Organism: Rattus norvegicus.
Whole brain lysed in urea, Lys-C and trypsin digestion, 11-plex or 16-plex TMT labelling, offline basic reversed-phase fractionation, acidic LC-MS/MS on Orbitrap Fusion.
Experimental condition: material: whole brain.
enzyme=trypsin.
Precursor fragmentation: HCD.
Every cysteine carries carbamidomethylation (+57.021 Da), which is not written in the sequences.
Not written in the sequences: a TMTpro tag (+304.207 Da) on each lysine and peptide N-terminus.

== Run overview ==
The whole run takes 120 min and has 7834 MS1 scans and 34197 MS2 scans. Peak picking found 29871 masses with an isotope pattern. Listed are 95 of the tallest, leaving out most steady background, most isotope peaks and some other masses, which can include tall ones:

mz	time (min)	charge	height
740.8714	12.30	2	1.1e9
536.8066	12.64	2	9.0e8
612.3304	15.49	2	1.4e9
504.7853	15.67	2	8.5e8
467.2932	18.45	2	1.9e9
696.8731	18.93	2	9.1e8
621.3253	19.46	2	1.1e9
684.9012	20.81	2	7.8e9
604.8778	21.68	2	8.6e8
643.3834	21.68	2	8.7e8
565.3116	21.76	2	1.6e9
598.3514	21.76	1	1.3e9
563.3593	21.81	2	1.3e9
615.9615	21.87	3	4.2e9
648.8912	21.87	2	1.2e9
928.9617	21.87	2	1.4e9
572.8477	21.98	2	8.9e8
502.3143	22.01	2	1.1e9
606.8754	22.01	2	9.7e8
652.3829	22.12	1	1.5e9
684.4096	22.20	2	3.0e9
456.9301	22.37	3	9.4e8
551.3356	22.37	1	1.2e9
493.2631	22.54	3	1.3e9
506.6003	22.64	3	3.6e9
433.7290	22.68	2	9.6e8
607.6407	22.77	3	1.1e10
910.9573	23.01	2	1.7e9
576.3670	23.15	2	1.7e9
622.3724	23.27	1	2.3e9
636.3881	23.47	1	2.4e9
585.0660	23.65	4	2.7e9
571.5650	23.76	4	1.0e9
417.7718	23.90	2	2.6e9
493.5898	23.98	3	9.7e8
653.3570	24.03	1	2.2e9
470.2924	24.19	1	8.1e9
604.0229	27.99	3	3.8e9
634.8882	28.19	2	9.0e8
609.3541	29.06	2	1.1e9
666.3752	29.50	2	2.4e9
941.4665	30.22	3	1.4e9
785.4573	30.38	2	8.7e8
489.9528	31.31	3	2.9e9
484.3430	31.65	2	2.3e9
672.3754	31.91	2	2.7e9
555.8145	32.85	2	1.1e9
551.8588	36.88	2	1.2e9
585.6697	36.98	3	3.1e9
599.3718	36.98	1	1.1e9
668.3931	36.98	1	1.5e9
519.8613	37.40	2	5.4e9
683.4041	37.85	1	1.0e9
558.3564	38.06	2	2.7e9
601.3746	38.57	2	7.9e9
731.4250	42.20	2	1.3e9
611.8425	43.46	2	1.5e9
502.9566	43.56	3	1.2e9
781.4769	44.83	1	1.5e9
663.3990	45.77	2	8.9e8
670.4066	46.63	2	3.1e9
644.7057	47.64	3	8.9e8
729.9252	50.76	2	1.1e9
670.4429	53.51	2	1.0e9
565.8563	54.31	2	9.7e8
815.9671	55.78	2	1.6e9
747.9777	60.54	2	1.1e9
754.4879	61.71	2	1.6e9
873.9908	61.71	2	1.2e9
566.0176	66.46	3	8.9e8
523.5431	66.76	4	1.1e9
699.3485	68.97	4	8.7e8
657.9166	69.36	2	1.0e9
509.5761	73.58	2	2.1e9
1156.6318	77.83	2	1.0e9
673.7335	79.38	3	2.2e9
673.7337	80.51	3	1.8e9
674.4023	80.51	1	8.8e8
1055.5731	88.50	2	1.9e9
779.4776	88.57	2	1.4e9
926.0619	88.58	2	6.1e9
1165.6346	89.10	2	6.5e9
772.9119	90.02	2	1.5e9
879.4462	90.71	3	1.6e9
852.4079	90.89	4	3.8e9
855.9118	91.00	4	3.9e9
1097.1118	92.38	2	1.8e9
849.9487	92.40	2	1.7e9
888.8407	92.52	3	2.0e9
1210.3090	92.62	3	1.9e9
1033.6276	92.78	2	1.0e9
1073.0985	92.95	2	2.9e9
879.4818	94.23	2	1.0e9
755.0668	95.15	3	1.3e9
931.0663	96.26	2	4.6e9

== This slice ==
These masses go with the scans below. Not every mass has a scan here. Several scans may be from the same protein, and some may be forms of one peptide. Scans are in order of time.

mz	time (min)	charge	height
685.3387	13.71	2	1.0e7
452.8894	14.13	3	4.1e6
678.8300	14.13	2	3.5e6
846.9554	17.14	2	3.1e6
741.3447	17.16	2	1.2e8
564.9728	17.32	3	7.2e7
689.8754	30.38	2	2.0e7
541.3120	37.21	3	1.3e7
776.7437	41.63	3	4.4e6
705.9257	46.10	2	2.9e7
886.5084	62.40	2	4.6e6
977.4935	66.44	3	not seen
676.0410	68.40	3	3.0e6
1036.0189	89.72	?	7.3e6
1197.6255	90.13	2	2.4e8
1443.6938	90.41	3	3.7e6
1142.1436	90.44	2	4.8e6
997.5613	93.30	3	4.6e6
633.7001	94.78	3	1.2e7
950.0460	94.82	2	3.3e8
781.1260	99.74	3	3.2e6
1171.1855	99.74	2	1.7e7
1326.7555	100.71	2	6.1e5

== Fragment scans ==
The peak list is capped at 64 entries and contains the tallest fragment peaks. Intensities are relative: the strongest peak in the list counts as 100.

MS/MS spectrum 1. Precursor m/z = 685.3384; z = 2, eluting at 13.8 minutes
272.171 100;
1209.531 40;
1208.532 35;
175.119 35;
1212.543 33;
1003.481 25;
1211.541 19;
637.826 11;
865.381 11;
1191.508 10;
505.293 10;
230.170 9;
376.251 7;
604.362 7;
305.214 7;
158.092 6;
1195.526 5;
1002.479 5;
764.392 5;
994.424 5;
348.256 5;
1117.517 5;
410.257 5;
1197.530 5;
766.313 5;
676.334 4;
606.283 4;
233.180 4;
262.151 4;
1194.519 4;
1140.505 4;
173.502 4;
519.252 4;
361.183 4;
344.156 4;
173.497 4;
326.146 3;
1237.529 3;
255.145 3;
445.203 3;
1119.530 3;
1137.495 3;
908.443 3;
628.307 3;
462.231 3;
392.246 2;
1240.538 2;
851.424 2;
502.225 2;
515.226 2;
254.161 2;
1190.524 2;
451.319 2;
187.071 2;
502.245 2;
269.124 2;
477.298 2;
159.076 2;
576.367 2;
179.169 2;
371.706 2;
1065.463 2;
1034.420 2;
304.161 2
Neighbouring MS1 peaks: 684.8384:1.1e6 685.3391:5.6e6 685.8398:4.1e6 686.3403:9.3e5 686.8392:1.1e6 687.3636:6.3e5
Leading candidate: AEVCSGTGER - near certain, 99%
Peaks accounted for: {"158.092": "y1-NH3", "175.119": "y1", "304.161": "y2", "305.214": "cleaved tag", "344.156": "y3-NH3", "348.256": "a1", "361.183": "y3", "376.251": "b1", "445.203": "y4-NH3", "462.231": "y4", "477.298": "a2", "502.225": "y5-NH3", "505.293": "b2", "519.252": "y5", "576.367": "a3", "604.362": "b3", "606.283": "y6", "676.334": "prec-H2O^2+", "764.392": "b4", "766.313": "y7", "851.424": "b5", "865.381": "y8", "908.443": "b6", "994.424": "y9"}

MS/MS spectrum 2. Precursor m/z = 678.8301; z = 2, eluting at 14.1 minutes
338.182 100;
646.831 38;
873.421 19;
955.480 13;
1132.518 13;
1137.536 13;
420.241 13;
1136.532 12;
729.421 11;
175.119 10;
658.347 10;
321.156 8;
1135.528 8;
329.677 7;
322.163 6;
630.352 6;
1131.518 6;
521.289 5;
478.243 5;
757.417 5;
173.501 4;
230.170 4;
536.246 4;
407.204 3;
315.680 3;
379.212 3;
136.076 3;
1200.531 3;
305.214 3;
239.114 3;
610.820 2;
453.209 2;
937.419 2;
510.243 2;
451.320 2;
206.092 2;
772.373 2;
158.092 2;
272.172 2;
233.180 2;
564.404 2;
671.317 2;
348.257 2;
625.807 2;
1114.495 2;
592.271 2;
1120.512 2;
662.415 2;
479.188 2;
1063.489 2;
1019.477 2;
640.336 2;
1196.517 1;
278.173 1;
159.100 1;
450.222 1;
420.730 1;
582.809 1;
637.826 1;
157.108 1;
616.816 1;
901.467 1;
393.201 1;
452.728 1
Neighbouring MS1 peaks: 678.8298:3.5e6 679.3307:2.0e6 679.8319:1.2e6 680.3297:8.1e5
Leading candidate: DTHVM(+15.99)DYR - near certain, 99%
Peaks accounted for: {"136.076": "Imm-Y", "157.108": "y1-H2O", "158.092": "y1-NH3", "175.119": "y1", "239.114": "int(TH)", "305.214": "cleaved tag", "321.156": "y2-NH3", "338.182": "y2", "379.212": "b4^2+", "420.241": "b1", "452.728": "b5^2+", "453.209": "y3", "510.243": "b6^2+", "521.289": "b2", "536.246": "y4-CH4SO", "630.352": "a3", "640.336": "b3-H2O", "646.831": "prec-CH4SO^2+", "658.347": "b3", "729.421": "a4", "757.417": "b4", "772.373": "y6-CH4SO", "873.421": "y7-CH4SO", "937.419": "y7", "955.480": "b6-CH4SO", "1019.477": "b6"}

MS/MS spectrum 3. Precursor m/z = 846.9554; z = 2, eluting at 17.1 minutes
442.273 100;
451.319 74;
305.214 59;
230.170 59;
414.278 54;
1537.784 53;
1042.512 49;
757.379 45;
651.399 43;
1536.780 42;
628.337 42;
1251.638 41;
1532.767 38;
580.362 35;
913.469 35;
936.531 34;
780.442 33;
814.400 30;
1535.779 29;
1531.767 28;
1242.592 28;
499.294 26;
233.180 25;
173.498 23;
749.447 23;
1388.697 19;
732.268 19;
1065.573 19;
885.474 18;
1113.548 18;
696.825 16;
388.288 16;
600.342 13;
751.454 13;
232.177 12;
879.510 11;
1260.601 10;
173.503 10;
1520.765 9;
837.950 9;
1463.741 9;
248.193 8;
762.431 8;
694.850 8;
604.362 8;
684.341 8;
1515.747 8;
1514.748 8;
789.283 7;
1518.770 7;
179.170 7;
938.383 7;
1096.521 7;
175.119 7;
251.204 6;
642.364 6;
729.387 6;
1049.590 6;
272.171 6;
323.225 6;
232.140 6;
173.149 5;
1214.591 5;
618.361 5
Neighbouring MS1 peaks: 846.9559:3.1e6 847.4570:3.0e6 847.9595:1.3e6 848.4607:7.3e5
Leading candidate: HGEEGVEAEK - near certain, 99%
Peaks accounted for: {"305.214": "cleaved tag", "414.278": "a1", "442.273": "b1", "451.319": "y1", "499.294": "b2", "580.362": "y2", "600.342": "a3", "628.337": "b3", "651.399": "y3", "729.387": "a4", "757.379": "b4", "762.431": "y4-H2O", "780.442": "y4", "814.400": "b5", "837.950": "prec-H2O^2+", "879.510": "y5", "885.474": "a6", "913.469": "b6", "936.531": "y6", "1042.512": "b7", "1065.573": "y7", "1113.548": "b8", "1214.591": "a9", "1242.592": "b9", "1251.638": "y9"}

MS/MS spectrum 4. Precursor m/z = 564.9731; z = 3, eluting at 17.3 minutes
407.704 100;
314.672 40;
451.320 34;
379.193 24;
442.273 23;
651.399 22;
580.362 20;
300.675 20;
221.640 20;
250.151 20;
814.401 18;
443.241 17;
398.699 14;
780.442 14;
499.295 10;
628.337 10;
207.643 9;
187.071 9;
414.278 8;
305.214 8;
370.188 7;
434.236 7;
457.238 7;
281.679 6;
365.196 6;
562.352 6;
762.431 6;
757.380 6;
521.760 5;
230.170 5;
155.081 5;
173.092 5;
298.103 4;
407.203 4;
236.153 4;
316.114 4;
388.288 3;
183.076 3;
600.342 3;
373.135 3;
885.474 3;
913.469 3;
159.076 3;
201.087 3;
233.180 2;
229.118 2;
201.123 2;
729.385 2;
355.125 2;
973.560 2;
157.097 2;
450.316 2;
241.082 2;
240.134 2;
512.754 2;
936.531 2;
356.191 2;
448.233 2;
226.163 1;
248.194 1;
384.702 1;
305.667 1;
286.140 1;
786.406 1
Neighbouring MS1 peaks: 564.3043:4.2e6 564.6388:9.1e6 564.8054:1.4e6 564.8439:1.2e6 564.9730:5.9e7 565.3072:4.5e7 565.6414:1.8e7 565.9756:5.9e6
The same neutral mass as scan 3, in a different charge state and at about the same time. Recurring here: scan 3's b4, b5, b6, y1, y2, y3, y4 and y6.
Leading candidate: HGEEGVEAEK - near certain, 99%
Peaks accounted for: {"157.097": "int(GV)", "159.076": "int(GE-CO)", "173.092": "int(EA-CO)", "183.076": "int(EA-H2O)", "187.071": "int(GE)", "201.087": "int(EA)", "201.123": "int(VE-CO)", "221.640": "b1^2+", "226.163": "y1^2+", "229.118": "int(VE)", "250.151": "b2^2+", "281.679": "y2-H2O^2+", "286.140": "int(EGV)", "298.103": "int(GEE-H2O)", "305.214": "cleaved tag", "305.667": "b3-H2O^2+", "314.672": "b3^2+", "316.114": "int(GEE)", "370.188": "b4-H2O^2+", "373.135": "int(GEEG)", "379.193": "b4^2+", "398.699": "b5-H2O^2+", "407.704": "b5^2+", "414.278": "a1", "442.273": "b1", "448.233": "b6-H2O^2+", "451.320": "y1", "457.238": "b6^2+", "499.295": "b2", "512.754": "b7-H2O^2+", "521.760": "b7^2+", "562.352": "y2-H2O", "580.362": "y2", "600.342": "a3", "628.337": "b3", "651.399": "y3", "729.385": "a4", "757.380": "b4", "762.431": "y4-H2O", "780.442": "y4", "786.406": "a5", "814.401": "b5", "885.474": "a6", "913.469": "b6", "936.531": "y6"}

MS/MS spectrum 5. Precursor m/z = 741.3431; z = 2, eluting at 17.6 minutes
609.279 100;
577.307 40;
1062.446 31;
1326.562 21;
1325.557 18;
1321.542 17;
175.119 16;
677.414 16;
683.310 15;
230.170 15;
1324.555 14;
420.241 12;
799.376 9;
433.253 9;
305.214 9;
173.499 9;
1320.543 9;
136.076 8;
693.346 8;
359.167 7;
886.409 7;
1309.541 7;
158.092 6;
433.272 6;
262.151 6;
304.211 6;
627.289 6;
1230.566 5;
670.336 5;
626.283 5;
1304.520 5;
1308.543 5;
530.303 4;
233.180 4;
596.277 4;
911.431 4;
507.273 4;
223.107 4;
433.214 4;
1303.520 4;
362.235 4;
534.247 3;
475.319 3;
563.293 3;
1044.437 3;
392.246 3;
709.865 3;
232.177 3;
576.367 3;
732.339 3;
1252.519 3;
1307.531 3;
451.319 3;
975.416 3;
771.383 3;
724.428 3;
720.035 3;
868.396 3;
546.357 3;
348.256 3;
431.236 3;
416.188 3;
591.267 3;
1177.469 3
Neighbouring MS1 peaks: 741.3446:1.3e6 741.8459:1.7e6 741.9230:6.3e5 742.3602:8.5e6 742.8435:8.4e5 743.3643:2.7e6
Leading candidate: DSYESYGNSR - near certain, 99%
Peaks accounted for: {"136.076": "Imm-Y", "158.092": "y1-NH3", "175.119": "y1", "262.151": "y2", "305.214": "cleaved tag", "359.167": "y3-NH3", "392.246": "a1", "416.188": "y4-NH3", "420.241": "b1", "433.214": "y4", "507.273": "b2", "596.277": "y5", "670.336": "b3", "683.310": "y6", "732.339": "prec-H2O^2+", "771.383": "a4", "799.376": "b4", "868.396": "b5-H2O", "886.409": "b5", "975.416": "y8", "1044.437": "y9-H2O", "1062.446": "y9"}

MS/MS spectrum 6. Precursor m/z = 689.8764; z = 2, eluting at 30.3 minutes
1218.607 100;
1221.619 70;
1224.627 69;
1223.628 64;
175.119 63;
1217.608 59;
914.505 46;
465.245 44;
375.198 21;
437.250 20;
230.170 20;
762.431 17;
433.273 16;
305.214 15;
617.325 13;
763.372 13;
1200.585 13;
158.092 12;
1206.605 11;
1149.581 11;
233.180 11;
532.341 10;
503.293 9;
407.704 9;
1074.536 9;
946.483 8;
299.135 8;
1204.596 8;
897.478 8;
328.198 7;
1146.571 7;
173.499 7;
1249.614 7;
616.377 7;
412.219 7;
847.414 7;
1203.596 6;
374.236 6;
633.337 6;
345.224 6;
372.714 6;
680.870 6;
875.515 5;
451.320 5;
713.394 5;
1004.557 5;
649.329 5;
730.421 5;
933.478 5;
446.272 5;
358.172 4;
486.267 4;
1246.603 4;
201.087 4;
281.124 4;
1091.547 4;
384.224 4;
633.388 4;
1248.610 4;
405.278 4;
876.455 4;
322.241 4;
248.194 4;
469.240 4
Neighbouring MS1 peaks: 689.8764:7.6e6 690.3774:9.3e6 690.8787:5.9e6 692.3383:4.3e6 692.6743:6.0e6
Leading candidate: QVTELEAER - near certain, 99%
Peaks accounted for: {"158.092": "y1-NH3", "175.119": "y1", "305.214": "cleaved tag", "358.172": "y3-NH3", "375.198": "y3", "405.278": "a1", "433.273": "b1", "532.341": "b2", "617.325": "y5", "633.388": "b3", "680.870": "prec-H2O^2+", "762.431": "b4", "847.414": "y7", "875.515": "b5", "946.483": "y8", "1004.557": "b6"}

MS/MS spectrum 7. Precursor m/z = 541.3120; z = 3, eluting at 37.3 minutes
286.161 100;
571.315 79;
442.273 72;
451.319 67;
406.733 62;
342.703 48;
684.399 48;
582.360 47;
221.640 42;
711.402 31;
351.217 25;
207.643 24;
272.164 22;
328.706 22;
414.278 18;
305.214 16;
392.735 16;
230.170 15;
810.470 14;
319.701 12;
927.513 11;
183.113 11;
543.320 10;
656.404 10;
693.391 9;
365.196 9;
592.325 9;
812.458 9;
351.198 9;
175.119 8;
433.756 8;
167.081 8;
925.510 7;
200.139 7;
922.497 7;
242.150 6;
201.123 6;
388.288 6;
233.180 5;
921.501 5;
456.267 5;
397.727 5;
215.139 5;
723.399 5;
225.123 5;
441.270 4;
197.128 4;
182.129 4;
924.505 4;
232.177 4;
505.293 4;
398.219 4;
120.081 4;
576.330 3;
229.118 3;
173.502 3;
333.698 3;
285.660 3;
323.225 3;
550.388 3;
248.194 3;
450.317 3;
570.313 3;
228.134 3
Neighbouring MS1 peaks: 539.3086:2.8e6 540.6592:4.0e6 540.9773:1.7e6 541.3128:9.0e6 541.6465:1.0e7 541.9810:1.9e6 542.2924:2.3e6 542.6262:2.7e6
Leading candidate: HELQVEMK - near certain, 99%
Peaks accounted for: {"200.139": "int(QV-CO)", "201.123": "int(VE-CO)", "221.640": "b1^2+", "228.134": "int(QV)", "229.118": "int(VE)", "242.150": "int(LQ)", "286.161": "b2^2+", "305.214": "cleaved tag", "333.698": "b3-H2O^2+", "342.703": "b3^2+", "397.727": "b4-H2O^2+", "398.219": "b4-NH3^2+", "406.733": "b4^2+", "414.278": "a1", "442.273": "b1", "451.319": "y1", "456.267": "b5^2+", "543.320": "a2", "571.315": "b2", "582.360": "y2", "656.404": "a3", "684.399": "b3", "693.391": "y3-H2O", "711.402": "y3", "810.470": "y4", "812.458": "b4", "921.501": "y5-NH3"}

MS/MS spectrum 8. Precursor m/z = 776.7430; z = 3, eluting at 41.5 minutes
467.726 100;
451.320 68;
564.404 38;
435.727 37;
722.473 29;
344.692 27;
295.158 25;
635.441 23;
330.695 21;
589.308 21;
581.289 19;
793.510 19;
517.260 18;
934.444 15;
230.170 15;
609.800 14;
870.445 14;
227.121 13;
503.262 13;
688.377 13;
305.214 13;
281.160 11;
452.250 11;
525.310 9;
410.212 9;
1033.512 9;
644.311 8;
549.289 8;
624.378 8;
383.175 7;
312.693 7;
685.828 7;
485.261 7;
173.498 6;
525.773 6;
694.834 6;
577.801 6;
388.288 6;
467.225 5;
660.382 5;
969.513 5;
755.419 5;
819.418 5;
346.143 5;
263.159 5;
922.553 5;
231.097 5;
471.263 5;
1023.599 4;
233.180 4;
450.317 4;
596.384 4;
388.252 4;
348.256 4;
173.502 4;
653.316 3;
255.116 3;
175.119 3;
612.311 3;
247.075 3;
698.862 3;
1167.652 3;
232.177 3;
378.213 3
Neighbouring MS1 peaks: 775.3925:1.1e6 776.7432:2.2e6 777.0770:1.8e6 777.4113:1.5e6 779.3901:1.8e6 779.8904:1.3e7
Leading candidate: M(+15.99)HVMDVQGSTEASAIK - near certain, 99%
Peaks accounted for: {"231.097": "int(TE)", "247.075": "int(MD)", "295.158": "b2^2+", "305.214": "cleaved tag", "344.692": "b3^2+", "346.143": "int(VMD)", "388.252": "y5-H2O^2+", "410.212": "b4^2+", "451.320": "y1", "452.250": "b1", "467.726": "b5^2+", "517.260": "b6^2+", "525.310": "b2-CH4SO", "564.404": "y2", "581.289": "b7^2+", "589.308": "b2", "609.800": "b8^2+", "624.378": "b3-CH4SO", "635.441": "y3", "644.311": "b9-H2O^2+", "653.316": "b9^2+", "660.382": "a3", "688.377": "b3", "694.834": "b10-H2O^2+", "722.473": "y4", "755.419": "b4-CH4SO", "793.510": "y5", "819.418": "b4", "870.445": "b5-CH4SO", "922.553": "y6", "934.444": "b5", "969.513": "b6-CH4SO", "1023.599": "y7", "1033.512": "b6", "1167.652": "y9"}

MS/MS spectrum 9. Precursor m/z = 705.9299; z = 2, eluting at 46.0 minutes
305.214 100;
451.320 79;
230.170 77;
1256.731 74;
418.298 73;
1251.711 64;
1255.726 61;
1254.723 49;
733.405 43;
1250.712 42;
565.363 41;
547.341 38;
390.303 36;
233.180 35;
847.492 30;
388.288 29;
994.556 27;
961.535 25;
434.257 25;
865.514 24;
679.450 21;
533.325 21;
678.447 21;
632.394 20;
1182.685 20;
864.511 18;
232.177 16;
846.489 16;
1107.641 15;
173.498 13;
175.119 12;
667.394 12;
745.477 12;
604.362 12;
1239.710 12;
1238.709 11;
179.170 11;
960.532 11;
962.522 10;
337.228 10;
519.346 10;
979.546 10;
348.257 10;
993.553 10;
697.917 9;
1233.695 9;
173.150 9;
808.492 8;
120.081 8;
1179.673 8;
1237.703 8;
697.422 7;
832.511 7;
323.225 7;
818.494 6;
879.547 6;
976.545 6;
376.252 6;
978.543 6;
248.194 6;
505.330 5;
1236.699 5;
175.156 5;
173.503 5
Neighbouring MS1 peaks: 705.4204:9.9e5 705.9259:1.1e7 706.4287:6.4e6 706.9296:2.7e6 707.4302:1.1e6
Leading candidate: LEGELNK - very likely, 90%
Peaks accounted for: {"305.214": "cleaved tag", "390.303": "a1", "418.298": "b1", "451.320": "y1", "519.346": "a2", "547.341": "b2", "565.363": "y2", "604.362": "b3", "678.447": "y3", "733.405": "b4", "818.494": "a5", "846.489": "b5", "847.492": "y5-NH3", "864.511": "y5", "960.532": "b6", "993.553": "y6"}

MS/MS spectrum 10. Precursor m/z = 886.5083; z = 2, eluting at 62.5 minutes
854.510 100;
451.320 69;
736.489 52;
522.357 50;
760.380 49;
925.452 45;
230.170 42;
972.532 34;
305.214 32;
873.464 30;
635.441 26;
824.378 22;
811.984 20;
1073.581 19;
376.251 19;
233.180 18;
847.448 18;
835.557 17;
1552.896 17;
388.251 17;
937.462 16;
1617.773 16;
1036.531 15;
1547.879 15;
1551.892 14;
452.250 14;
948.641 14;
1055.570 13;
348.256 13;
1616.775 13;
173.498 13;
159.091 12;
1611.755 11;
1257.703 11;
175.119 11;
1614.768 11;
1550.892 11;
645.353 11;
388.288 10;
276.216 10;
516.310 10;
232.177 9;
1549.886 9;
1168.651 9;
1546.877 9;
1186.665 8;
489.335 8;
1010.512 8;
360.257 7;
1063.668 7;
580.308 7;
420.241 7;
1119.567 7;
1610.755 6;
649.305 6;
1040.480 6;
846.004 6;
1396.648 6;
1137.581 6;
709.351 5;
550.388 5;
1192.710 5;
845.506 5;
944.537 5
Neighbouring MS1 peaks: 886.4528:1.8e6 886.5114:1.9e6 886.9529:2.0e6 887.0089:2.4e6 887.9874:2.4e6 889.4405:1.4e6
Leading candidate: M(+15.99)QEDLVTLAK - near certain, 99%
Peaks accounted for: {"305.214": "cleaved tag", "451.320": "y1", "452.250": "b1", "516.310": "b2-CH4SO", "522.357": "y2", "580.308": "b2", "635.441": "y3", "645.353": "b3-CH4SO", "709.351": "b3", "736.489": "y4", "760.380": "b4-CH4SO", "824.378": "b4", "835.557": "y5", "854.510": "prec-CH4SO^2+", "873.464": "b5-CH4SO", "937.462": "b5", "948.641": "y6", "972.532": "b6-CH4SO", "1036.531": "b6", "1063.668": "y7", "1073.581": "b7-CH4SO", "1119.567": "b7-H2O", "1137.581": "b7", "1186.665": "b8-CH4SO", "1192.710": "y8", "1257.703": "b9-CH4SO"}

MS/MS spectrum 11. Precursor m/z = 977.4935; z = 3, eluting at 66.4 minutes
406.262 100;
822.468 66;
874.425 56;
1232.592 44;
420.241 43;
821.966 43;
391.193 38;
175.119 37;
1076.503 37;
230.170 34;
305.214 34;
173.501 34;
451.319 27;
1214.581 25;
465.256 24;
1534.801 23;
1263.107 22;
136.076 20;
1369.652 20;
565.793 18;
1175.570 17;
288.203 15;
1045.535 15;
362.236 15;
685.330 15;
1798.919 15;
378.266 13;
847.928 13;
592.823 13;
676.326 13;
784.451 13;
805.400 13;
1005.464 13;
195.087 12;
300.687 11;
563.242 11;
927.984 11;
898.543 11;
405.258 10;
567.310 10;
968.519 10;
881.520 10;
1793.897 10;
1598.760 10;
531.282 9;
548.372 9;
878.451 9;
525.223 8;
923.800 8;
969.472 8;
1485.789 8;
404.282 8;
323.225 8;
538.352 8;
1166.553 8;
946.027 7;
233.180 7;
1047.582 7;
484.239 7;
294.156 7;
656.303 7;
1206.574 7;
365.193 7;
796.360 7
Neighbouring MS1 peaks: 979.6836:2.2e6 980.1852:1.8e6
Leading candidate: TPPPSYNSALTQHGVAMPTLGDSER - near certain, 99%
Peaks accounted for: {"136.076": "Imm-Y", "175.119": "y1", "195.087": "int(HG)", "294.156": "int(HGV)", "305.214": "cleaved tag", "365.193": "int(HGVA)", "378.266": "a1", "391.193": "y3", "406.262": "b1", "484.239": "int(PTLGD)", "563.242": "y5", "656.303": "int(PPPSYN)", "676.326": "y6", "685.330": "y13^2+", "784.451": "b5", "874.425": "y8", "878.451": "b14^2+", "927.984": "b15^2+", "1005.464": "y9", "1076.503": "y10", "1175.570": "y11", "1214.581": "y23^2+", "1232.592": "y12", "1263.107": "y24^2+", "1369.652": "y13", "1598.760": "y15"}

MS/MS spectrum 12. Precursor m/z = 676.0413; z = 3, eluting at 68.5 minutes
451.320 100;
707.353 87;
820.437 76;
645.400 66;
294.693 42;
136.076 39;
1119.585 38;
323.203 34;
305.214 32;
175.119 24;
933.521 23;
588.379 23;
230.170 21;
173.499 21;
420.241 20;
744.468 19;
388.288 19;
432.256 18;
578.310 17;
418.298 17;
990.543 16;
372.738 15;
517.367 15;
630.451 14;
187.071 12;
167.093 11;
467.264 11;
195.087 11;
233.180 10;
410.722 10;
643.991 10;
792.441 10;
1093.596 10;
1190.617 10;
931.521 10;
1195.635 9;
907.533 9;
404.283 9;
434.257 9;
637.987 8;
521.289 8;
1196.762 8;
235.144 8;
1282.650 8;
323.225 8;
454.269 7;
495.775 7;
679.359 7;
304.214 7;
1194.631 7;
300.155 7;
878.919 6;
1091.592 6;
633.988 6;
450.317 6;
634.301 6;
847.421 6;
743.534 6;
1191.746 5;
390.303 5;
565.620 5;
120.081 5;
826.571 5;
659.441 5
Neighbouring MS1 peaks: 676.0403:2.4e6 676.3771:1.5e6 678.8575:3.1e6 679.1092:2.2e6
Leading candidate: DTGELLGEYVGHK - near certain, 99%
Peaks accounted for: {"136.076": "Imm-Y", "167.093": "int(GH-CO)", "187.071": "int(GE)", "195.087": "int(GH)", "294.693": "y2^2+", "300.155": "int(GEL)", "305.214": "cleaved tag", "323.203": "y3^2+", "372.738": "y4^2+", "420.241": "b1", "451.320": "y1", "454.269": "y5^2+", "521.289": "b2", "578.310": "b3", "588.379": "y2", "645.400": "y3", "679.359": "a4", "707.353": "b4", "744.468": "y4", "792.441": "a5", "820.437": "b5", "907.533": "y5", "933.521": "b6", "990.543": "b7", "1091.592": "a8", "1093.596": "y7", "1119.585": "b8", "1282.650": "b9"}

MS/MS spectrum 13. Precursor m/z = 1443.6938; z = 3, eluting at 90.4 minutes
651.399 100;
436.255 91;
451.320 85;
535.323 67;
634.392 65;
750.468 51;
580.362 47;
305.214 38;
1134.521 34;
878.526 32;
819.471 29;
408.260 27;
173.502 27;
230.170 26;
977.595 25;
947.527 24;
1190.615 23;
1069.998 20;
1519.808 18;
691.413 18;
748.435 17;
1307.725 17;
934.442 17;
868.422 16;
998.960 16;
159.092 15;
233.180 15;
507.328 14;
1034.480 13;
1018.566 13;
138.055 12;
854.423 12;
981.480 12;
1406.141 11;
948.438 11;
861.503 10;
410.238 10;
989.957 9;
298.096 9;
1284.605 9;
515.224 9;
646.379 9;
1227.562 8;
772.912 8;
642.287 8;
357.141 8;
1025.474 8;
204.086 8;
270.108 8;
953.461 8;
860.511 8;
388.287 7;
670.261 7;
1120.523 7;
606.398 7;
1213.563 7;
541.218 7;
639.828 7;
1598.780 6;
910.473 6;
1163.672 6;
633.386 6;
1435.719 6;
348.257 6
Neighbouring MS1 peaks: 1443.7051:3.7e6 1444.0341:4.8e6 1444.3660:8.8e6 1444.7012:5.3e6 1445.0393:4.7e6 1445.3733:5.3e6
Leading candidate: MVVGGAQAGDSGTYHCTAAEWIQDPDGSWVQVAEK - near certain, 99%
Peaks accounted for: {"159.092": "Imm-W", "270.108": "int(PDG)", "298.096": "int(HC)", "305.214": "cleaved tag", "357.141": "int(PDGS)", "408.260": "a1", "436.255": "b1", "451.320": "y1", "507.328": "a2", "535.323": "b2", "580.362": "y2", "606.398": "a3", "633.386": "y3-H2O", "634.392": "b3", "642.287": "int(PDGSWV)", "651.399": "y3", "691.413": "b4", "748.435": "b5", "750.468": "y4", "819.471": "b6", "860.511": "y5-H2O", "861.503": "y5-NH3", "868.422": "b15^2+", "878.526": "y5", "947.527": "b7", "948.438": "b16^2+", "977.595": "y6", "989.957": "b17-H2O^2+", "998.960": "b17^2+", "1018.566": "b8", "1025.474": "b18-H2O^2+", "1034.480": "b18^2+", "1069.998": "b19^2+", "1134.521": "b20^2+", "1163.672": "y7", "1190.615": "b10", "1227.562": "b21^2+", "1307.725": "y9", "1435.719": "b13", "1519.808": "y11", "1598.780": "b14"}

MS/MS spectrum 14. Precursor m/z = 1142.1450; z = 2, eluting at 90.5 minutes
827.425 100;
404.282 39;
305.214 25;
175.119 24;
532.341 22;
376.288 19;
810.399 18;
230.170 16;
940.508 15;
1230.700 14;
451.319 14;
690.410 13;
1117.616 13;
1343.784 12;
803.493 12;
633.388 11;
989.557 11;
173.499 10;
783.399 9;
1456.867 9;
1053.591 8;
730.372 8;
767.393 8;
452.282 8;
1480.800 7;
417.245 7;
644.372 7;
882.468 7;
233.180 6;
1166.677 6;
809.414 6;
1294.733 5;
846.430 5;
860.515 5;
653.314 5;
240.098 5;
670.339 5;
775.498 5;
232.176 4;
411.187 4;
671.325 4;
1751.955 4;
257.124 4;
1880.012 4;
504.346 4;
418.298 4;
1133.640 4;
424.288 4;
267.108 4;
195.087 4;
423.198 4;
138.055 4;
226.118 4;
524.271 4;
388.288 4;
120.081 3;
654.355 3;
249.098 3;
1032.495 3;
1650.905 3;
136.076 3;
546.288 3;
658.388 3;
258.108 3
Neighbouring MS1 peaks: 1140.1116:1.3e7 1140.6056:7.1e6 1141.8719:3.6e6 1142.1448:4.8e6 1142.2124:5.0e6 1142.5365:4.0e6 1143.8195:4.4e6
Leading candidate: VQTGLGEQLIIPPSELER - near certain, 99%
Peaks accounted for: {"175.119": "y1", "240.098": "int(EQ-H2O)", "258.108": "int(EQ)", "305.214": "cleaved tag", "376.288": "a1", "404.282": "b1", "411.187": "int(PPSE)", "417.245": "y3", "504.346": "a2", "524.271": "int(PPSEL)", "532.341": "b2", "546.288": "y4", "633.388": "b3", "653.314": "int(PPSELE)", "690.410": "b4", "730.372": "y6", "775.498": "a5", "803.493": "b5", "809.414": "y7-H2O", "810.399": "y7-NH3", "827.425": "y7", "860.515": "b6", "940.508": "y8", "989.557": "b7", "1053.591": "y9", "1117.616": "b8", "1133.640": "prec-NH3^2+", "1166.677": "y10", "1230.700": "b9", "1294.733": "y11", "1343.784": "b10", "1456.867": "b11", "1480.800": "y13", "1650.905": "y15", "1751.955": "y16", "1880.012": "y17"}

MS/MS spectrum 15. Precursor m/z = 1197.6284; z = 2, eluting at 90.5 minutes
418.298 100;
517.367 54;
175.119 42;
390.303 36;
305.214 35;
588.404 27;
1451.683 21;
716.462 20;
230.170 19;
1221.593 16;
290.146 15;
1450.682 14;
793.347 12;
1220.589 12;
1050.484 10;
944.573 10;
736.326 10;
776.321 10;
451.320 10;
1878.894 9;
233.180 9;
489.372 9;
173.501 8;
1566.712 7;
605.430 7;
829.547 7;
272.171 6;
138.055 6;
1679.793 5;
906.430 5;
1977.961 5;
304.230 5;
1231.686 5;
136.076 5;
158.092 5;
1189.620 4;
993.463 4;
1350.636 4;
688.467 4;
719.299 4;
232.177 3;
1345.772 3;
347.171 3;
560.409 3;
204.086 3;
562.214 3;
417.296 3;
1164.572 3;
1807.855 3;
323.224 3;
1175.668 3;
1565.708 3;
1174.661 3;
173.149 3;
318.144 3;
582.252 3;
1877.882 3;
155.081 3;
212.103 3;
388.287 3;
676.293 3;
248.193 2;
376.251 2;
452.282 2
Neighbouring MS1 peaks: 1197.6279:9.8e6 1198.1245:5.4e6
Leading candidate: LVAQLDTEGIGSLGPGYEDR - near certain, 99%
Peaks accounted for: {"136.076": "Imm-Y", "155.081": "int(GP)", "158.092": "y1-NH3", "175.119": "y1", "212.103": "int(GPG)", "290.146": "y2", "305.214": "cleaved tag", "318.144": "int(PGY)", "390.303": "a1", "418.298": "b1", "489.372": "a2", "517.367": "b2", "560.409": "a3", "562.214": "int(PGYED)", "582.252": "y4", "588.404": "b3", "688.467": "a4", "716.462": "b4", "719.299": "y6-NH3", "736.326": "y6", "776.321": "y7-NH3", "793.347": "y7", "829.547": "b5", "906.430": "y8", "944.573": "b6", "993.463": "y9", "1050.484": "y10", "1174.661": "b8", "1175.668": "b8 M+1", "1220.589": "y12", "1221.593": "y12 M+1", "1231.686": "b9", "1450.682": "y14", "1451.683": "y14 M+1", "1565.708": "y15", "1877.882": "y18"}

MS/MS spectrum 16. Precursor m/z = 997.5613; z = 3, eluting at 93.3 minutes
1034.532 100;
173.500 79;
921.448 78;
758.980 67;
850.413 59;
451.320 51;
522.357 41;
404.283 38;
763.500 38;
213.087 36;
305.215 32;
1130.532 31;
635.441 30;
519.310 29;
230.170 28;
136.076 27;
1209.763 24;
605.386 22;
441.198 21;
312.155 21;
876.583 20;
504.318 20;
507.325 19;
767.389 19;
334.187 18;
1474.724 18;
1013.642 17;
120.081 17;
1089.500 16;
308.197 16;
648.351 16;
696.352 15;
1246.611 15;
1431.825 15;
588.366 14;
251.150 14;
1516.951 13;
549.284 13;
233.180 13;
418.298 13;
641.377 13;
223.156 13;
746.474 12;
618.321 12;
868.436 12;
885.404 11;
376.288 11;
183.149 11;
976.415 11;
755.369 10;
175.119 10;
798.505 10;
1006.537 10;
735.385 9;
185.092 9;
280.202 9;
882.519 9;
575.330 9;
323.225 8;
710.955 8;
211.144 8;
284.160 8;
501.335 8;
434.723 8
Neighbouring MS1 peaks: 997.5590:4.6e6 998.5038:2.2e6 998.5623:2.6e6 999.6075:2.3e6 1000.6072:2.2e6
Leading candidate: VDESDALPDVEPPLPVHIQIAK - near certain, 99%
Peaks accounted for: {"183.149": "int(LP-CO)", "185.092": "int(PD-CO)", "211.144": "int(LP)", "213.087": "int(PD)", "223.156": "int(HI-CO)", "251.150": "int(HI)", "305.215": "cleaved tag", "308.197": "int(PPL)", "312.155": "int(PDV)", "334.187": "int(PVH)", "376.288": "a1", "404.283": "b1", "441.198": "int(PDVE)", "451.320": "y1", "504.318": "int(PPLPV)", "507.325": "y6^2+", "519.310": "b2", "522.357": "y2", "575.330": "int(PVHIQ)", "605.386": "y8^2+", "635.441": "y3", "641.377": "int(PPLPVH)", "648.351": "b3", "735.385": "b4", "746.474": "y4-NH3", "758.980": "y11^2+", "763.500": "y4", "850.413": "b5", "876.583": "y5", "921.448": "b6", "1006.537": "a7", "1013.642": "y6", "1034.532": "b7", "1209.763": "y8", "1246.611": "b9", "1474.724": "b11", "1516.951": "y11"}

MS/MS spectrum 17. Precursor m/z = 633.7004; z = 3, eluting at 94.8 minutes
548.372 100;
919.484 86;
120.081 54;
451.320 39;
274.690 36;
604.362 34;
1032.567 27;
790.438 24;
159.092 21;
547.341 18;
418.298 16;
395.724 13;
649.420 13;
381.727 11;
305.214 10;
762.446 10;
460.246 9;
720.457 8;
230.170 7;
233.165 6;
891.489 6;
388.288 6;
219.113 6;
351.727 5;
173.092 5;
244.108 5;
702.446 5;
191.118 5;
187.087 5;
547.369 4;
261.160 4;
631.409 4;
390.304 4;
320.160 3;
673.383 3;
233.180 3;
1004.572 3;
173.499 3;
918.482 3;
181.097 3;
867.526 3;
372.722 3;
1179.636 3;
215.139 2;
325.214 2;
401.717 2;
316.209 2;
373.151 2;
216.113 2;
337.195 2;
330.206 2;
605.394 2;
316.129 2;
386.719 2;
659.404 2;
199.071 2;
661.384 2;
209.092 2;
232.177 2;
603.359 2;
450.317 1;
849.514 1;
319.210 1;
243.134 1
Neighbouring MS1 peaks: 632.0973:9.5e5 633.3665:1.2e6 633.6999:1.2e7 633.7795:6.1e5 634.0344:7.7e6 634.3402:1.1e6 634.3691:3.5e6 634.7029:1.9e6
Leading candidate: LEGWELFATPK - near certain, 99%
Peaks accounted for: {"120.081": "Imm-F", "159.092": "Imm-W", "173.092": "int(AT)", "191.118": "int(FA-CO)", "215.139": "int(EL-CO)", "216.113": "int(GW-CO)", "219.113": "int(FA)", "233.165": "int(LF-CO)", "243.134": "int(EL)", "244.108": "int(GW)", "261.160": "int(LF)", "274.690": "y2^2+", "305.214": "cleaved tag", "316.129": "int(WE)", "316.209": "y3-H2O^2+", "320.160": "int(FAT)", "325.214": "y3^2+", "351.727": "y4-H2O^2+", "373.151": "int(EGW)", "390.304": "a1", "418.298": "b1", "451.320": "y1", "547.341": "b2", "548.372": "y2", "604.362": "b3", "631.409": "y3-H2O", "649.420": "y3", "702.446": "y4-H2O", "720.457": "y4", "762.446": "a4", "790.438": "b4", "849.514": "y5-H2O", "867.526": "y5", "891.489": "a5", "919.484": "b5", "1004.572": "a6", "1032.567": "b6", "1179.636": "b7"}

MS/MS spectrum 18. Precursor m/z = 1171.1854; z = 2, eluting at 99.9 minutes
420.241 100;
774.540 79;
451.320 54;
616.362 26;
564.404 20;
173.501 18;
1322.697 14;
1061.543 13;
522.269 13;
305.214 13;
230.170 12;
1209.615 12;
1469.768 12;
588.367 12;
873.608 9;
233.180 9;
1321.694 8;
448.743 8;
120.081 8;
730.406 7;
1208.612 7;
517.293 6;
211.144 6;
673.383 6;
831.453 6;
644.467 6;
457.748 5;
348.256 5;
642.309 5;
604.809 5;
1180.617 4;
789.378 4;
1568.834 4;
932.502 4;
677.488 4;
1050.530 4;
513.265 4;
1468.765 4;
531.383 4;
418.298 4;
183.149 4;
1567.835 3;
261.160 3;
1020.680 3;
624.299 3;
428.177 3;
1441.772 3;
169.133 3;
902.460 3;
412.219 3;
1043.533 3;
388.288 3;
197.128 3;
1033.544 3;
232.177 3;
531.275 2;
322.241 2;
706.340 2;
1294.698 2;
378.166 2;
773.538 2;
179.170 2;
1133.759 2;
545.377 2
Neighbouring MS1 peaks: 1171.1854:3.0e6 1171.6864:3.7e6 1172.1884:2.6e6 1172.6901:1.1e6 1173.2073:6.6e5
Leading candidate: DPVGGTTEFLFVPLIK - near certain, 99%
Peaks accounted for: {"120.081": "Imm-F", "169.133": "int(PV-CO)", "183.149": "int(PL-CO)", "197.128": "int(PV)", "211.144": "int(PL)", "261.160": "int(FL)", "305.214": "cleaved tag", "378.166": "int(TEF)", "412.219": "int(PVGGT)", "420.241": "b1", "451.320": "y1", "513.265": "int(PVGGTT)", "517.293": "b2", "564.404": "y2", "588.367": "a3", "616.362": "b3", "673.383": "b4", "677.488": "y3", "730.406": "b5", "774.540": "y4", "831.453": "b6", "873.608": "y5", "932.502": "b7", "1020.680": "y6", "1033.544": "a8", "1043.533": "b8-H2O", "1061.543": "b8", "1133.759": "y7", "1180.617": "a9", "1208.612": "b9", "1321.694": "b10", "1468.765": "b11", "1567.835": "b12", "1568.834": "b12 M+1"}

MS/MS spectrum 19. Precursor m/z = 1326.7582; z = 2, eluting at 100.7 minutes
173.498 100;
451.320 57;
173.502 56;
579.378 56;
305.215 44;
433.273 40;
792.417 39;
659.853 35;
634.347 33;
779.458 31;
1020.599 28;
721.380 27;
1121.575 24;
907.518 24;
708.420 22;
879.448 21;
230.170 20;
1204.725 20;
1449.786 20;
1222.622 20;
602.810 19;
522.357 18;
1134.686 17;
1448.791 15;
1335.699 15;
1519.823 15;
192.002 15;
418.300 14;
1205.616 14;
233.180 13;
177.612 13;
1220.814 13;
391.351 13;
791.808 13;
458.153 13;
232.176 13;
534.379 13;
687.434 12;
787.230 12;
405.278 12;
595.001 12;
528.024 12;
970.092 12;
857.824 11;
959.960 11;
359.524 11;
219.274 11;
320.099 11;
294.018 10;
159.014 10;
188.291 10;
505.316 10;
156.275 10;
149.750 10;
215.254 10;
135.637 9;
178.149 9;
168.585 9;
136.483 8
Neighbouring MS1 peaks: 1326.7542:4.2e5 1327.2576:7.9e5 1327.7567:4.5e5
Leading candidate: QSNSASLETLLALLQAEGAK - near certain, 99%
Peaks accounted for: {"305.215": "cleaved tag", "405.278": "a1", "433.273": "b1", "451.320": "y1", "522.357": "y2", "579.378": "y3", "634.347": "b3", "708.420": "y4", "721.380": "b4", "779.458": "y5", "792.417": "b5", "879.448": "b6", "907.518": "y6", "1020.599": "y7", "1121.575": "b8", "1204.725": "y9", "1222.622": "b9", "1335.699": "b10", "1448.791": "b11", "1449.786": "b11 M+1", "1519.823": "b12"}

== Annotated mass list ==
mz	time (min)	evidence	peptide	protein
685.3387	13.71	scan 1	AEVCSGTGER	Ryr2
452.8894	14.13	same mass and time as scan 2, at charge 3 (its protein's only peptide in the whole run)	DTHVM(+15.99)DYR	Psme2 (rests on one peptide)
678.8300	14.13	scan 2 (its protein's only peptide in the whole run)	DTHVM(+15.99)DYR	Psme2 (rests on one peptide)
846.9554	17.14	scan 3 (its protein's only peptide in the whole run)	HGEEGVEAEK	Armt1 (rests on one peptide)
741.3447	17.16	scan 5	DSYESYGNSR	Rbmx (or a close relative)
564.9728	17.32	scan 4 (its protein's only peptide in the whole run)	HGEEGVEAEK	Armt1 (rests on one peptide)
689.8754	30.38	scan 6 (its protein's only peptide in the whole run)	QVTELEAER	Tnip1 (rests on one peptide)
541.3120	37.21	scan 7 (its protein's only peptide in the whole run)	HELQVEMK	Diaph1 (rests on one peptide)
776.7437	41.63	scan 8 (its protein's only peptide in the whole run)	M(+15.99)HVMDVQGSTEASAIK	Pdia4 (rests on one peptide)
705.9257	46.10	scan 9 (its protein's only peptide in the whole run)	LEGELNK	Sart3 (rests on one peptide)
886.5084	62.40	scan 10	M(+15.99)QEDLVTLAK	Cacna2d1
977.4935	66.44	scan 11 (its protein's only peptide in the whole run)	TPPPSYNSALTQHGVAMPTLGDSER	Uvrag (rests on one peptide)
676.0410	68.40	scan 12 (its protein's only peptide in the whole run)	DTGELLGEYVGHK	Wdr83 (rests on one peptide)
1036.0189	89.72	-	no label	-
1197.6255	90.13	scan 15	LVAQLDTEGIGSLGPGYEDR	Igsf8
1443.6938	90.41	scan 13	MVVGGAQAGDSGTYHCTAAEWIQDPDGSWVQVAEK	Igsf8
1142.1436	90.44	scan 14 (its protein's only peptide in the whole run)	VQTGLGEQLIIPPSELER	Prmt7 (rests on one peptide)
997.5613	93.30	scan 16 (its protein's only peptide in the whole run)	VDESDALPDVEPPLPVHIQIAK	Tti1 (rests on one peptide)
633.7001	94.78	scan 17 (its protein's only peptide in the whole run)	LEGWELFATPK	Ndufa11 (rests on one peptide)
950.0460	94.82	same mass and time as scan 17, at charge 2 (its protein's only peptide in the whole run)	LEGWELFATPK	Ndufa11 (rests on one peptide)
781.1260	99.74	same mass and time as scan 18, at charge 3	DPVGGTTEFLFVPLIK	Ryr2
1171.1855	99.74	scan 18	DPVGGTTEFLFVPLIK	Ryr2
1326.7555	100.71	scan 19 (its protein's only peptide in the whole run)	QSNSASLETLLALLQAEGAK	Vps37b (rests on one peptide)

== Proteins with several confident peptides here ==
- Scans 1 and 18: 2 peptides of Ryanodine receptor 2 (Ryr2, B0LPN4). These scans cover residues 1068-1077 and 1802-1817 of its 4955 residues.
- Scans 13 and 15: 2 peptides of Immunoglobulin superfamily member 8 (Igsf8, A0A8I6ANQ3). These scans cover residues 303-337 and 406-425 of its 661 residues.